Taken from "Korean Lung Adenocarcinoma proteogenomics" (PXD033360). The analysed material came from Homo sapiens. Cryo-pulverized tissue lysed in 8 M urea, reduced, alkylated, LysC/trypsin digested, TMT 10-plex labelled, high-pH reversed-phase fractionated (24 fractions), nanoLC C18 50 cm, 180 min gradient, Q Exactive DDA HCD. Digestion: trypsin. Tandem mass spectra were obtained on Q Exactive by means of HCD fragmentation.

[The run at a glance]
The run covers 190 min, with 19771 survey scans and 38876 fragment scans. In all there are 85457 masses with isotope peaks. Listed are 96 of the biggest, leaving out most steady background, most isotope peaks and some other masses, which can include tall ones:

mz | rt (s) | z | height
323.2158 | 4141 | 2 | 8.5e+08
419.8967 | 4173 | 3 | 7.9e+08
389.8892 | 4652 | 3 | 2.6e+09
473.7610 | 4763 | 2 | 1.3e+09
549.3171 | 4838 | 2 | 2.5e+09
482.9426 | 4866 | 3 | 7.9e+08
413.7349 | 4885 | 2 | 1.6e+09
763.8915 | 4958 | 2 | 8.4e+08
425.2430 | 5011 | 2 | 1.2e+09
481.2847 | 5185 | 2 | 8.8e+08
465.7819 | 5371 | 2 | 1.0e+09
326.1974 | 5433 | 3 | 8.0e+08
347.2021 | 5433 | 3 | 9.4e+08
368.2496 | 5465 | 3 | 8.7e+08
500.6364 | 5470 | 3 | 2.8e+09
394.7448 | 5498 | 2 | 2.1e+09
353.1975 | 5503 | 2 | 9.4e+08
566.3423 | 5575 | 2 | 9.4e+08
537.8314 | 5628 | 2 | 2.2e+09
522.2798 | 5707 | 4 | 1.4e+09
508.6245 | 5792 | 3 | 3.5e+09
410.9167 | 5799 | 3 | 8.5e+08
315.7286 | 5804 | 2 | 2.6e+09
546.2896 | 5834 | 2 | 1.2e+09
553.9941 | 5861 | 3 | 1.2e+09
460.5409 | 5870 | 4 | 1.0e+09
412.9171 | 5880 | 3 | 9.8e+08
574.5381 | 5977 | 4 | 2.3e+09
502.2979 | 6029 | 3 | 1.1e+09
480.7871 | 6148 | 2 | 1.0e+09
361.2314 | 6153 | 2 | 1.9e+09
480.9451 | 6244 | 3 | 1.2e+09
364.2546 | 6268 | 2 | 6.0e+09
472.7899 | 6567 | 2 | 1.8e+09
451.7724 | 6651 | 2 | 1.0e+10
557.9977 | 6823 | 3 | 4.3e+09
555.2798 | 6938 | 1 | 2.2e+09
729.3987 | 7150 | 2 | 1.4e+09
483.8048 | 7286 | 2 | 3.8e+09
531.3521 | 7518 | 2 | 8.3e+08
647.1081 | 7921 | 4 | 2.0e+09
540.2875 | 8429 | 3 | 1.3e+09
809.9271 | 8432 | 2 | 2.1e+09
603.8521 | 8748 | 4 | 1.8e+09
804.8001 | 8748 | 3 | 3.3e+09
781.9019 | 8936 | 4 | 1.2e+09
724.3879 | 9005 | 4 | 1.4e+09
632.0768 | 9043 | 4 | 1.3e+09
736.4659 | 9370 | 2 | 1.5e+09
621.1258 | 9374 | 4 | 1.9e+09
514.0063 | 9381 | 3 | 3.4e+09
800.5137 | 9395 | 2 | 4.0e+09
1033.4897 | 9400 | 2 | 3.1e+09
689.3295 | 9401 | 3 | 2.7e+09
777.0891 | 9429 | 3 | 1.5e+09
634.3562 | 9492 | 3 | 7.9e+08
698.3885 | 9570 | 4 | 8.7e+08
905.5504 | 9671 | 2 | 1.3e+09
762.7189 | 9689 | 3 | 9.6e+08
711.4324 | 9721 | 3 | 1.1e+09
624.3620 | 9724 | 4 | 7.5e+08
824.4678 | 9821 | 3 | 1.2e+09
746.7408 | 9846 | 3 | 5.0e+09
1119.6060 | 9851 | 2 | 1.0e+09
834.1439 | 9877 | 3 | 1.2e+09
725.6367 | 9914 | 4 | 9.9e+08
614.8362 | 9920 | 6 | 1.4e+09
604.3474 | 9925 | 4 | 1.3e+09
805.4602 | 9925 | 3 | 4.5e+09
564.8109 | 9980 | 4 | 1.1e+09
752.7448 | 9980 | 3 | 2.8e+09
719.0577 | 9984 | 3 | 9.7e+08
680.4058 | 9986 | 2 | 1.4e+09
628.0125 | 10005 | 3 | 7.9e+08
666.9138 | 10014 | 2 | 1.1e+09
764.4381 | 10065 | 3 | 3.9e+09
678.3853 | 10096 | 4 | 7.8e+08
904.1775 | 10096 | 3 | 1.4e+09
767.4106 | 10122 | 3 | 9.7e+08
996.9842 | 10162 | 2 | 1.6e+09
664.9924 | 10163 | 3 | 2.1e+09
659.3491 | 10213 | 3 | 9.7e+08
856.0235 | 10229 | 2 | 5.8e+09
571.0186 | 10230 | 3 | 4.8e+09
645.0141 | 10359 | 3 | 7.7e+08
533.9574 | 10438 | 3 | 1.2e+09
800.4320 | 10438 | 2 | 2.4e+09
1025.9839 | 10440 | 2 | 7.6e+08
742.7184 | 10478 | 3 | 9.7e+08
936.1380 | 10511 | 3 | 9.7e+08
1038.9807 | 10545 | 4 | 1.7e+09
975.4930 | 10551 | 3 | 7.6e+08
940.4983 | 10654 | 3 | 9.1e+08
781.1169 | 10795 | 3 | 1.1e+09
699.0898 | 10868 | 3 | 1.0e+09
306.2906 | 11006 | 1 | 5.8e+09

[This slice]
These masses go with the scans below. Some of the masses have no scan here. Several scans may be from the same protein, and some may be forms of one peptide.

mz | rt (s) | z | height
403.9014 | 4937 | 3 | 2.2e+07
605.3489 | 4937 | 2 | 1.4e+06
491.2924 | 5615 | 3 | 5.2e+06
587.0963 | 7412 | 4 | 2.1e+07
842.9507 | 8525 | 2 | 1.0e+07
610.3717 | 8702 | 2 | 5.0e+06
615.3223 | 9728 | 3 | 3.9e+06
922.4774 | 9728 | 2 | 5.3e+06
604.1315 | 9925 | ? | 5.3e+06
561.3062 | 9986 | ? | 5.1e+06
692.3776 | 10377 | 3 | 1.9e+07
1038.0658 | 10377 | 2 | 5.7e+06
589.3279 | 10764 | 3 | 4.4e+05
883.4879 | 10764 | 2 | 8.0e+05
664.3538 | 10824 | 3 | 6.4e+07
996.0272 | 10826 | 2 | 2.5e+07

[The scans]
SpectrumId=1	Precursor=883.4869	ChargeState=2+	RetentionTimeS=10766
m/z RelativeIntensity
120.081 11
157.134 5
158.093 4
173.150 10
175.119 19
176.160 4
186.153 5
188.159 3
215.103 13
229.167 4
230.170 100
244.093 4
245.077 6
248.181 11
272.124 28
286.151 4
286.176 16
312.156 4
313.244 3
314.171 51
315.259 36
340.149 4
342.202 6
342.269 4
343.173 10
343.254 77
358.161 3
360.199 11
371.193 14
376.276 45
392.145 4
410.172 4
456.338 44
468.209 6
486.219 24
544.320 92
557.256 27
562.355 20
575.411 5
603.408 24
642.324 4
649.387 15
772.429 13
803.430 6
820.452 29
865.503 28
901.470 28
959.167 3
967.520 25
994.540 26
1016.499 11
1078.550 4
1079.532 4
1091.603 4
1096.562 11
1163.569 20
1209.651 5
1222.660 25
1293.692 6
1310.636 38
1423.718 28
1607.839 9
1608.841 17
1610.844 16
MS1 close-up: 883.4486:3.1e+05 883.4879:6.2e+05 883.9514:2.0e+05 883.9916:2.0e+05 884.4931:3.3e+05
Candidates:
#1 (+229.16)-LIFFDEIDAIGGAR (0.99)
Source protein: 26S proteasome regulatory subunit 7 (PSMC2, P35998)
Peak identities: tag ion at 230.170; y6 at 544.320; b1 at 343.254; b2 at 456.338; y12 at 1310.636; a1 at 315.259; y9 at 901.470; y13 at 1423.718; b5 at 865.503; b6 at 994.540; b8 at 1222.660; b3 at 603.408; y11 at 1163.569; y1 at 175.119; y8 at 772.429; y4 at 360.199; imm F at 120.081; y10 at 1016.499; y4-NH3 at 343.173; b9 at 1293.692; int. DE at 245.077; a3 at 575.411; y3-NH3 at 286.151; y1-NH3 at 158.093; y7-NH3 at 642.324; int. FFD at 410.172; int. FDE at 392.145; int. DEI-H2O at 340.149; int. DEI at 358.161

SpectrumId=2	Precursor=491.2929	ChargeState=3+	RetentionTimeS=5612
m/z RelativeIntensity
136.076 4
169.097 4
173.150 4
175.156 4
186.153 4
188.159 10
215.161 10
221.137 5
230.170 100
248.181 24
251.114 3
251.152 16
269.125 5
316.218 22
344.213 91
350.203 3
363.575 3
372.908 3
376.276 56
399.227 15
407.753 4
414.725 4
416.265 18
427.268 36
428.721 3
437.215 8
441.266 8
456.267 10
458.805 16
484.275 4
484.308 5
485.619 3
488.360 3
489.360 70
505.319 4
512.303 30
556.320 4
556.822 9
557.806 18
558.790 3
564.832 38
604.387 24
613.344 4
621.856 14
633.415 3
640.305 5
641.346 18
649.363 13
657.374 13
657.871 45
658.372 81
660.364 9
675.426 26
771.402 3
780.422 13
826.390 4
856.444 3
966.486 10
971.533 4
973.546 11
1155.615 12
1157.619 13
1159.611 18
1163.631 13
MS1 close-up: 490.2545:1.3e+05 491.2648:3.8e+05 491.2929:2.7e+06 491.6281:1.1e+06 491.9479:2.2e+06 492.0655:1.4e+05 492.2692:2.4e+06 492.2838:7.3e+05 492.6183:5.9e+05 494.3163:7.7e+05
Candidates:
#1 (+229.16)-NPAERADLK(+229.16) (0.99)
Source protein: Dual specificity mitogen-activated protein kinase kinase 1 (MAP2K1, Q02750) (or a close relative)
Peak identities: tag ion at 230.170; b1 at 344.213; y2 at 489.360; y1 at 376.276; y8²⁺ at 564.832; b3 at 512.303; y4 at 675.426; y3 at 604.387; a1 at 316.218; b4 at 641.346; y5²⁺ at 416.265; b5²⁺ at 399.227; b5-NH3 at 780.422; b7-NH3 at 966.486; b2 at 441.266; int. PAERAD at 640.305; a3 at 484.308; y8-NH3²⁺ at 556.320; y5-NH3²⁺ at 407.753; int. PA at 169.097; parent-NH3³⁺ at 485.619

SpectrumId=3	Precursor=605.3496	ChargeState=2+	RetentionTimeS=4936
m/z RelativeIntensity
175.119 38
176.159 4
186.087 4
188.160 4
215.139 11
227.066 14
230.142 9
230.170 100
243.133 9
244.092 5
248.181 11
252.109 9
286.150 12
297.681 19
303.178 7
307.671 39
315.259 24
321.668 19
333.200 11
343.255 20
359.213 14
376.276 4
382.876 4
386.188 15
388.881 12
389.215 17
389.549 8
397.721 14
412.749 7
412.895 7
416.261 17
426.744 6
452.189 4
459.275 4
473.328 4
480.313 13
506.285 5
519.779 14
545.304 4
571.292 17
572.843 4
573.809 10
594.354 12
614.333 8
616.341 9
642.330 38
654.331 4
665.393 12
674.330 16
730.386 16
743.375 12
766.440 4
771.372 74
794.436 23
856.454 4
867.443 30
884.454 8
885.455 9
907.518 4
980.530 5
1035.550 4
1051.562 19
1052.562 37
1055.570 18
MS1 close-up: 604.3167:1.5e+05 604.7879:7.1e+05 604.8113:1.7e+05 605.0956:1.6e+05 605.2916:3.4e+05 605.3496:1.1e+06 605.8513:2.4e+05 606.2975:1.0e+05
Candidates:
#1 (+229.16)-IHNAELQR (0.99)
Source protein: Aspartate--tRNA ligase, mitochondrial (DARS2, Q6PI48)
Peak identities: tag ion at 230.170; y1 at 175.119; y7 at 867.443; a1 at 315.259; b5 at 794.436; b1 at 343.255; y3 at 416.261; y6 at 730.386; b5²⁺ at 397.721; b2 at 480.313; b3 at 594.354; y2-NH3 at 286.150; b4 at 665.393; b4²⁺ at 333.200; y5 at 616.341; y2 at 303.178; y4 at 545.304; int. HNAE at 452.189; a5 at 766.440; b6 at 907.518

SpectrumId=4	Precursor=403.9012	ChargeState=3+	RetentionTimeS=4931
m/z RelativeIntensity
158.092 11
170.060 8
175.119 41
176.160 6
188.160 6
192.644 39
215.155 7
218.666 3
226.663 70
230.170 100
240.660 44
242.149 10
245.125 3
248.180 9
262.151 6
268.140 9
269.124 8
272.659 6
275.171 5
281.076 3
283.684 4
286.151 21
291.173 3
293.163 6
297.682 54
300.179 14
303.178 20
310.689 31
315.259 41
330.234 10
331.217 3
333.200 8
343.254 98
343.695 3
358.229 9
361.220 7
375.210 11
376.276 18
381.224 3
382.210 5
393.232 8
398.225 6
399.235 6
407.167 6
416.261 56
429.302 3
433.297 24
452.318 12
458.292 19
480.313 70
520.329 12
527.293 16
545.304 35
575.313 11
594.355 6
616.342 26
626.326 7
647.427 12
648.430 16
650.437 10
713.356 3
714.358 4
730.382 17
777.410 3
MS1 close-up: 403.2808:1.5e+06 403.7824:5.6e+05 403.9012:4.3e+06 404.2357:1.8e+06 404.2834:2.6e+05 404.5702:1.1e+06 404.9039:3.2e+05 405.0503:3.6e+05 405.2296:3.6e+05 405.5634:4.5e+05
Same neutral mass as scan 3, in a different charge state and at about the same time. Recurring here: that scan's b3, b4²⁺, y1, y2, y3, y4, y5 and y6.
Candidates:
#1 (+229.16)-IHNAELQR (0.99)
Source protein: Aspartate--tRNA ligase, mitochondrial (DARS2, Q6PI48)
Peak identities: tag ion at 230.170; b1 at 343.254; b2 at 480.313; y3 at 416.261; b3²⁺ at 297.682; b2²⁺ at 240.660; y1 at 175.119; a1 at 315.259; y4 at 545.304; y5 at 616.342; y2-NH3 at 286.151; y2 at 303.178; y6 at 730.382; y4-H2O at 527.293; a2 at 452.318; y1-NH3 at 158.092; int. LQ at 242.149; b4²⁺ at 333.200; y3-NH3 at 399.235; b3 at 594.355; parent-NH3³⁺ at 398.225; b5-NH3 at 777.410; y6-NH3 at 713.356

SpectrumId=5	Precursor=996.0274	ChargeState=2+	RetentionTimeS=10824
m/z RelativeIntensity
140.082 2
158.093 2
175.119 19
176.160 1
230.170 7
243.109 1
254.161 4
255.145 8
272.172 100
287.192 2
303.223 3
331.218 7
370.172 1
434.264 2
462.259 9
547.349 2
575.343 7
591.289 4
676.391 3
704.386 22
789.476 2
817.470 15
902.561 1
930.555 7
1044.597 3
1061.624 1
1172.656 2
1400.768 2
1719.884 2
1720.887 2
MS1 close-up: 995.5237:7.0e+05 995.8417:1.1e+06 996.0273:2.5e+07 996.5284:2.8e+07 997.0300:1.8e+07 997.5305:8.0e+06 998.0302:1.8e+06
Candidates:
#1 (+229.16)-TMLELINQLDGFDPR (0.99)
Source protein: 26S proteasome regulatory subunit 7 (PSMC2, P35998)
Peak identities: y2 at 272.172; b4 at 704.386; y1 at 175.119; b5 at 817.470; b2 at 462.259; y2-NH3 at 255.145; b1 at 331.218; tag ion at 230.170; b3 at 575.343; b6 at 930.555; y5 at 591.289; y2-H2O at 254.161; a4 at 676.391; b7 at 1044.597; a1 at 303.223; y1-NH3 at 158.093; a3 at 547.349; a5 at 789.476; b8 at 1172.656; b13 M+1 at 1720.887; a2 at 434.264; b10 at 1400.768; b13 at 1719.884; a6 at 902.561; int. NQ at 243.109; y3-NH3 at 370.172

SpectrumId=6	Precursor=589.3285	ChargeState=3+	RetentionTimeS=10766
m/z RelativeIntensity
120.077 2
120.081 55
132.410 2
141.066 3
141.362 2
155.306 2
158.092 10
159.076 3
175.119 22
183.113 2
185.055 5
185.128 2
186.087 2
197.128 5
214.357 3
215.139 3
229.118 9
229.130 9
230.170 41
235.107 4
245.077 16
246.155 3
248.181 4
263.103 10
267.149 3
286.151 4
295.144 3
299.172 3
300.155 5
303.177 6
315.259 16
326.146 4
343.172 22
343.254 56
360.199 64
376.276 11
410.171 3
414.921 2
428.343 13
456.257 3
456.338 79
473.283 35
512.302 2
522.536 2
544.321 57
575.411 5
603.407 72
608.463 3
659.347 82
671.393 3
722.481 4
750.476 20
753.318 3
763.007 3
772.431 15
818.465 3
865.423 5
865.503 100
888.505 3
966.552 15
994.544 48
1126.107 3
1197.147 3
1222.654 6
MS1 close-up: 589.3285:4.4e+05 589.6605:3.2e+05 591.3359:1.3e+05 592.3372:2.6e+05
Same neutral mass as scan 1, at another charge and at about the same time. Recurring here: that scan's b3, b5, b6, b8, y1, y4, y6 and y8.
Candidates:
#1 (+229.16)-LIFFDEIDAIGGAR (0.99)
Source protein: 26S proteasome regulatory subunit 7 (PSMC2, P35998)
Peak identities: b5 at 865.503; y7 at 659.347; b2 at 456.338; b3 at 603.407; y4 at 360.199; y6 at 544.321; b1 at 343.254; imm F at 120.081; b6 at 994.544; tag ion at 230.170; y5 at 473.283; y4-NH3 at 343.172; y1 at 175.119; b4 at 750.476; int. DE at 245.077; a1 at 315.259; a6 at 966.552; y8 at 772.431; a2 at 428.343; y1-NH3 at 158.092; int. FD at 263.103; int. ID at 229.118; y2-NH3 at 229.130; y3 at 303.177; b8 at 1222.654; a3 at 575.411; int. IDA at 300.155; a4 at 722.481; int. FD-CO at 235.107; y3-NH3 at 286.151; y2 at 246.155; y5-NH3 at 456.257; int. FF-CO at 267.149; int. FFD at 410.171; int. FF at 295.144; int. AIGG at 299.172; int. GGA at 186.087; int. AI at 185.128

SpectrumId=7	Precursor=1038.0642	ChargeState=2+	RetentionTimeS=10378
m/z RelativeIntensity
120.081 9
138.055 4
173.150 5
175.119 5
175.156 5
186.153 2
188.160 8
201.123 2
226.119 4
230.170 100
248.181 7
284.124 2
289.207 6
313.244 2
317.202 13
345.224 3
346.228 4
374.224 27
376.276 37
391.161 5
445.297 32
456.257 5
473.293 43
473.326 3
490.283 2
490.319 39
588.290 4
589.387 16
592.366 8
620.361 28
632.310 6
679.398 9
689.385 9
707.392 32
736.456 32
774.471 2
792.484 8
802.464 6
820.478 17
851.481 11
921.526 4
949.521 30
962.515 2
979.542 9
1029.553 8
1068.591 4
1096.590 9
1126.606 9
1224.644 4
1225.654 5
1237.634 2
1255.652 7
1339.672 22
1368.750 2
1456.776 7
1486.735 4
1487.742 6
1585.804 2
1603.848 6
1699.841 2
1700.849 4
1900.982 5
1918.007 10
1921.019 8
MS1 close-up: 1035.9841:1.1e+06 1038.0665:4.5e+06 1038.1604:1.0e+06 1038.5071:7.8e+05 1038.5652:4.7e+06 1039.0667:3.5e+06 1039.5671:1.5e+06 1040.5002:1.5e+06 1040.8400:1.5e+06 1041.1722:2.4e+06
Candidates:
#1 (+229.16)-SGVFSLEFQDFVNK(+229.16) (0.99)
Source protein: Dual specificity mitogen-activated protein kinase kinase 1 (MAP2K1, Q02750)
Peak identities: tag ion at 230.170; b3 at 473.293; y2 at 490.319; y1 at 376.276; b5 at 707.392; a3 at 445.297; y4 at 736.456; b7 at 949.521; b4 at 620.361; b2 at 374.224; b10 at 1339.672; b6 at 820.478; y3 at 589.387; b1 at 317.202; y5 at 851.481; a5 at 679.398; y6 at 979.542; y7 at 1126.606; b8 at 1096.590; b5-H2O at 689.385; imm F at 120.081; a4 at 592.366; parent-NH3²⁺ at 1029.553; a6 at 792.484; y8 at 1255.652; a1 at 289.207; b11 M+1 at 1487.742; b6-H2O at 802.464; int. FQD at 391.161; b9 M+1 at 1225.654; b9 at 1224.644; a8 at 1068.591; a2 at 346.228; b11 at 1486.735; a7 at 921.526; b12 at 1585.804; int. SL at 201.123; y6-NH3 at 962.515; b13 at 1699.841; y8-H2O at 1237.634

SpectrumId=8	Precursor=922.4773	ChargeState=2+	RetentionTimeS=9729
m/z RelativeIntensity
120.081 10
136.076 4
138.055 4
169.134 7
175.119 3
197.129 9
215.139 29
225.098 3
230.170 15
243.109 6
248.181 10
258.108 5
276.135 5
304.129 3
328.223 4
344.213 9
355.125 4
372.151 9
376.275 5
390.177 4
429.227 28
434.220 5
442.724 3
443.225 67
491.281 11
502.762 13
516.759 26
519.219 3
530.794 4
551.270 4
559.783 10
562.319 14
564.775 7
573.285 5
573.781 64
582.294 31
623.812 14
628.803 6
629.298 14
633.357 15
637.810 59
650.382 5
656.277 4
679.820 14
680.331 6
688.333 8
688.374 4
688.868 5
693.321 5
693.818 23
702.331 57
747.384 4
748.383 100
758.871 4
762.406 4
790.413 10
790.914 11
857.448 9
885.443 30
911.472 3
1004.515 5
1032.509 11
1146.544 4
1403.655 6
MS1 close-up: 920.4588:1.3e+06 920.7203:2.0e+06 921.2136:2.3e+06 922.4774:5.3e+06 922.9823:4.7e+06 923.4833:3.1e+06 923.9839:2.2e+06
Candidates:
#1 (+229.16)-NFAADHFNQEILPV (0.99)
Source protein: Aspartate--tRNA ligase, mitochondrial (DARS2, Q6PI48)
Peak identities: b5 at 748.383; b8²⁺ at 573.781; b9²⁺ at 637.810; b10²⁺ at 702.331; b6 at 885.443; y2 at 215.139; b7²⁺ at 516.759; b10-NH3²⁺ at 693.818; tag ion at 230.170; b4 at 633.357; b3 at 562.319; b9-NH3²⁺ at 629.298; b2 at 491.281; b7 at 1032.509; imm F at 120.081; b1 at 344.213; y2-H2O at 197.129; int. NQE at 372.151; a6 at 857.448; b8-H2O²⁺ at 564.775; b9-H2O²⁺ at 628.803; b10 at 1403.655; int. NQ at 243.109; b10-H2O²⁺ at 693.321; int. QE at 258.108; a7 at 1004.515; y3 at 328.223; b8 at 1146.544; b11²⁺ at 758.871; int. FNQ at 390.177; int. FNQE at 519.219

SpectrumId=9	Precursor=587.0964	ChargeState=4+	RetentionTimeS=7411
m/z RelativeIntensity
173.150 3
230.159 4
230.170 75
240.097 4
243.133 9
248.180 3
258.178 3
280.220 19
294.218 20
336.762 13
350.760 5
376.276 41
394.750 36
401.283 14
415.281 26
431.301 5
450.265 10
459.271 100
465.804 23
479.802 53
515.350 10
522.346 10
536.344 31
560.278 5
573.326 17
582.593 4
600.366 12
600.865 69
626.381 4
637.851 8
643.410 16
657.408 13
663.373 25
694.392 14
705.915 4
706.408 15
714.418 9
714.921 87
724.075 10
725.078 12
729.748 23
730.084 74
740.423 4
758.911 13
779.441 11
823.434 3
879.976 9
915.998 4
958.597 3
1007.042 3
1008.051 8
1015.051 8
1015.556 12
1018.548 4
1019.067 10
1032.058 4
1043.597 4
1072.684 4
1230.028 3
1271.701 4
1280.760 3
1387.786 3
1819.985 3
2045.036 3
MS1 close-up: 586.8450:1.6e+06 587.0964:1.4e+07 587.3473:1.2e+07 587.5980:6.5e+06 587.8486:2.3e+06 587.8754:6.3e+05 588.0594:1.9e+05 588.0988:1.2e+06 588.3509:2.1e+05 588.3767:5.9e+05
Candidates:
#1 (+229.16)-K(+229.16)LEELELDEQQRK(+229.16) (0.99)
Source protein: Dual specificity mitogen-activated protein kinase kinase 1 (MAP2K1, Q02750)
Peak identities: y5²⁺ at 459.271; b8²⁺ at 714.921; tag ion at 230.170; b6²⁺ at 600.865; b4²⁺ at 479.802; y1 at 376.276; y4²⁺ at 394.750; b5²⁺ at 536.344; b3²⁺ at 415.281; b1²⁺ at 294.218; y7²⁺ at 573.326; y3-NH3 at 643.410; b8-NH3²⁺ at 706.408; y9²⁺ at 694.392; y10²⁺ at 758.911; b7²⁺ at 657.408; b9²⁺ at 779.441; y2-NH3 at 515.350; y5-H2O²⁺ at 450.265; y12²⁺ at 879.976; int. LE at 243.133; y8²⁺ at 637.851; b2²⁺ at 350.760; b8-H2O²⁺ at 705.915; parent-H2O⁴⁺ at 582.593; b4 at 958.597; y2-NH3²⁺ at 258.178; y11²⁺ at 823.434; y9 at 1387.786

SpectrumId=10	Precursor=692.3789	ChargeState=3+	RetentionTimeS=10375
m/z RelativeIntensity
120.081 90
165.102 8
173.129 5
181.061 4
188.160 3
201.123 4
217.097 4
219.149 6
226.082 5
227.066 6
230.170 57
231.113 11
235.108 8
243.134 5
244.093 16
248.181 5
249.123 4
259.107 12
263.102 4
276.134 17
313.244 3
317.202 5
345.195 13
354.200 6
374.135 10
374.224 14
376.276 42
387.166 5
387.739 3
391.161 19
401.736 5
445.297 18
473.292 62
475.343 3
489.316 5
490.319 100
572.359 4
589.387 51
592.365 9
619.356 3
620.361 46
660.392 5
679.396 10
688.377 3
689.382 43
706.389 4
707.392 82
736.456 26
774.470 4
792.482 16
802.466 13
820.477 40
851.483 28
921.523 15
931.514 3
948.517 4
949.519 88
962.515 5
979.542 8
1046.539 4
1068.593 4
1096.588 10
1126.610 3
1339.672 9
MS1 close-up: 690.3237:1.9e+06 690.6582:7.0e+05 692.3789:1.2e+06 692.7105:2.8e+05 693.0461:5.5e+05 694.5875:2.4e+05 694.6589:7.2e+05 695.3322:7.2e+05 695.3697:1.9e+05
The same neutral mass as scan 7, in a different charge state and at about the same time. Shared peaks include scan 7's b10, y1, y2, y3, y4, y5, y6 and y7.
Candidates:
#1 (+229.16)-SGVFSLEFQDFVNK(+229.16) (0.99)
Source protein: Dual specificity mitogen-activated protein kinase kinase 1 (MAP2K1, Q02750)
Peak identities: y2 at 490.319; imm F at 120.081; b7 at 949.519; b5 at 707.392; b3 at 473.292; tag ion at 230.170; y3 at 589.387; b4 at 620.361; b5-H2O at 689.382; y1 at 376.276; b6 at 820.477; y5 at 851.483; y4 at 736.456; int. FQD at 391.161; a3 at 445.297; int. FQ at 276.134; int. QD at 244.093; a6 at 792.482; a7 at 921.523; b2 at 374.224; b6-H2O at 802.466; a5 at 679.396; b8 at 1096.588; a4 at 592.365; b10 at 1339.672; int. FS at 235.108; y6 at 979.542; int. SL-CO at 173.129; b1 at 317.202; int. LE at 243.134; y6-NH3 at 962.515; int. SL at 201.123; int. DF at 263.102; a8 at 1068.593; int. FS-H2O at 217.097; y3-NH3 at 572.359; y7 at 1126.610; b7-H2O at 931.514

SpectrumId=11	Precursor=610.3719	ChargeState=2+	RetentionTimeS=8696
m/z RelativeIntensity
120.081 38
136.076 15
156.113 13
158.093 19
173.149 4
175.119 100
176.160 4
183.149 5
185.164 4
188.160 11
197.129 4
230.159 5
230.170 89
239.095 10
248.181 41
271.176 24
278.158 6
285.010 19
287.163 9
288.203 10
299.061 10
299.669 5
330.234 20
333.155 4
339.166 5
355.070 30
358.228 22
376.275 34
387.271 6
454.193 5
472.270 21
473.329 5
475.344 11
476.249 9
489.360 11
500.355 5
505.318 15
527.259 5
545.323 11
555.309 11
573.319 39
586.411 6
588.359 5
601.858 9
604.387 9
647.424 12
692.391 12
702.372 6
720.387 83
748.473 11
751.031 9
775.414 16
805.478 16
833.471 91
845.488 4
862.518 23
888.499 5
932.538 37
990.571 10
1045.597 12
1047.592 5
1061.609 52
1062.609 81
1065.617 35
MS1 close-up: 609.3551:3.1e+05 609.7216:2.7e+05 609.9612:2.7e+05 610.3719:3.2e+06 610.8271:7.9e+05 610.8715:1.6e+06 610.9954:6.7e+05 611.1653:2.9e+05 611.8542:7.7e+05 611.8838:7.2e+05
Candidates:
#1 (+229.16)-QNTFLVLR (0.99)
Source protein: Aspartate--tRNA ligase, mitochondrial (DARS2, Q6PI48)
Peak identities: y1 at 175.119; b5 at 833.471; tag ion at 230.170; b4 at 720.387; b3 at 573.319; imm F at 120.081; b6 at 932.538; y2-NH3 at 271.176; y7 at 862.518; b1 at 358.228; b2 at 472.270; a1 at 330.234; y1-NH3 at 158.093; a5 at 805.478; a4 at 692.391; y5 at 647.424; y6 at 748.473; b3-H2O at 555.309; a3 at 545.323; y2 at 288.203; int. NTFL at 476.249; parent-NH3²⁺ at 601.858; y3 at 387.271; b4-H2O at 702.372; y4 at 500.355; y7-NH3 at 845.488

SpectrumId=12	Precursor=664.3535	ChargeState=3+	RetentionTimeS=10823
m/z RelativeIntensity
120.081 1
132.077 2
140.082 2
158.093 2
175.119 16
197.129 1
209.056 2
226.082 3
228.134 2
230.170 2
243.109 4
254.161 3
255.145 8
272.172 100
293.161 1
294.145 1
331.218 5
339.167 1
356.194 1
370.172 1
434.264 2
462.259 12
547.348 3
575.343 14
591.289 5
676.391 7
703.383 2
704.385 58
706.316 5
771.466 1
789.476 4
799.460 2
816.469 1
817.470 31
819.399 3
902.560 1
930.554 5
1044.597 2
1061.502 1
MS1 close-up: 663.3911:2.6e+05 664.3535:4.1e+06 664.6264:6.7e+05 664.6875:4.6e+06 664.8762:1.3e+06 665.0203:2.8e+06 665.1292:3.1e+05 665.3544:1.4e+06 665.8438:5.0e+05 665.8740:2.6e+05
The same neutral mass as scan 5, in a different charge state and at about the same time. Shared peaks include that scan's b3, b4, b5, b6, b7, y1, y2 and y5.
Candidates:
#1 (+229.16)-TMLELINQLDGFDPR (0.99)
Source protein: 26S proteasome regulatory subunit 7 (PSMC2, P35998)
Peak identities: y2 at 272.172; b4 at 704.385; b5 at 817.470; y1 at 175.119; b3 at 575.343; b2 at 462.259; y2-NH3 at 255.145; a4 at 676.391; b6 at 930.554; b1 at 331.218; y5 at 591.289; y6 at 706.316; int. NQ at 243.109; a5 at 789.476; y2-H2O at 254.161; a3 at 547.348; y7 at 819.399; tag ion at 230.170; y1-NH3 at 158.093; b7 at 1044.597; int. IN at 228.134; a2 at 434.264; b5-H2O at 799.460; y9 at 1061.502; imm F at 120.081; int. INQ at 356.194; y3-NH3 at 370.172; a6 at 902.560

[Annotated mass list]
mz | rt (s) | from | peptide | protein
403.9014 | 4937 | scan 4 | (+229.16)-IHNAELQR | DARS2
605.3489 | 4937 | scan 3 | (+229.16)-IHNAELQR | DARS2
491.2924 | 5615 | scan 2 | (+229.16)-NPAERADLK(+229.16) | MAP2K1 (or a close relative)
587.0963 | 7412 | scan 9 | (+229.16)-K(+229.16)LEELELDEQQRK(+229.16) | MAP2K1
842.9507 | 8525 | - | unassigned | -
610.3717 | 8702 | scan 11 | (+229.16)-QNTFLVLR | DARS2
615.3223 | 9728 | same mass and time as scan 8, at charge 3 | (+229.16)-NFAADHFNQEILPV | DARS2
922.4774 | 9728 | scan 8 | (+229.16)-NFAADHFNQEILPV | DARS2
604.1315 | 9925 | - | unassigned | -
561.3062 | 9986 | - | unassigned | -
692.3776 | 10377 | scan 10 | (+229.16)-SGVFSLEFQDFVNK(+229.16) | MAP2K1
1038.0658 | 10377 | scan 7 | (+229.16)-SGVFSLEFQDFVNK(+229.16) | MAP2K1
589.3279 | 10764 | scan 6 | (+229.16)-LIFFDEIDAIGGAR | PSMC2
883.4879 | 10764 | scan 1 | (+229.16)-LIFFDEIDAIGGAR | PSMC2
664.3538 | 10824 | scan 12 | (+229.16)-TMLELINQLDGFDPR | PSMC2
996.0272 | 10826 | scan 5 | (+229.16)-TMLELINQLDGFDPR | PSMC2

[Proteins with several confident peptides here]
- Scans 1, 5, 6 and 12: 2 peptides of 26S proteasome regulatory subunit 7 (PSMC2, P35998). These scans cover residues 271-284 and 298-312 of its 433 residues.
- Scans 2, 7, 9 and 10: 3 peptides of Dual specificity mitogen-activated protein kinase kinase 1 (MAP2K1, Q02750). These scans cover residues 36-48, 327-340 and 345-353 of its 393 residues. 1 of the peptides could also come from a close relative.
- Scans 3, 4, 8 and 11: 3 peptides of Aspartate--tRNA ligase, mitochondrial (DARS2, Q6PI48). These scans cover residues 77-84, 389-402 and 543-550 of its 645 residues.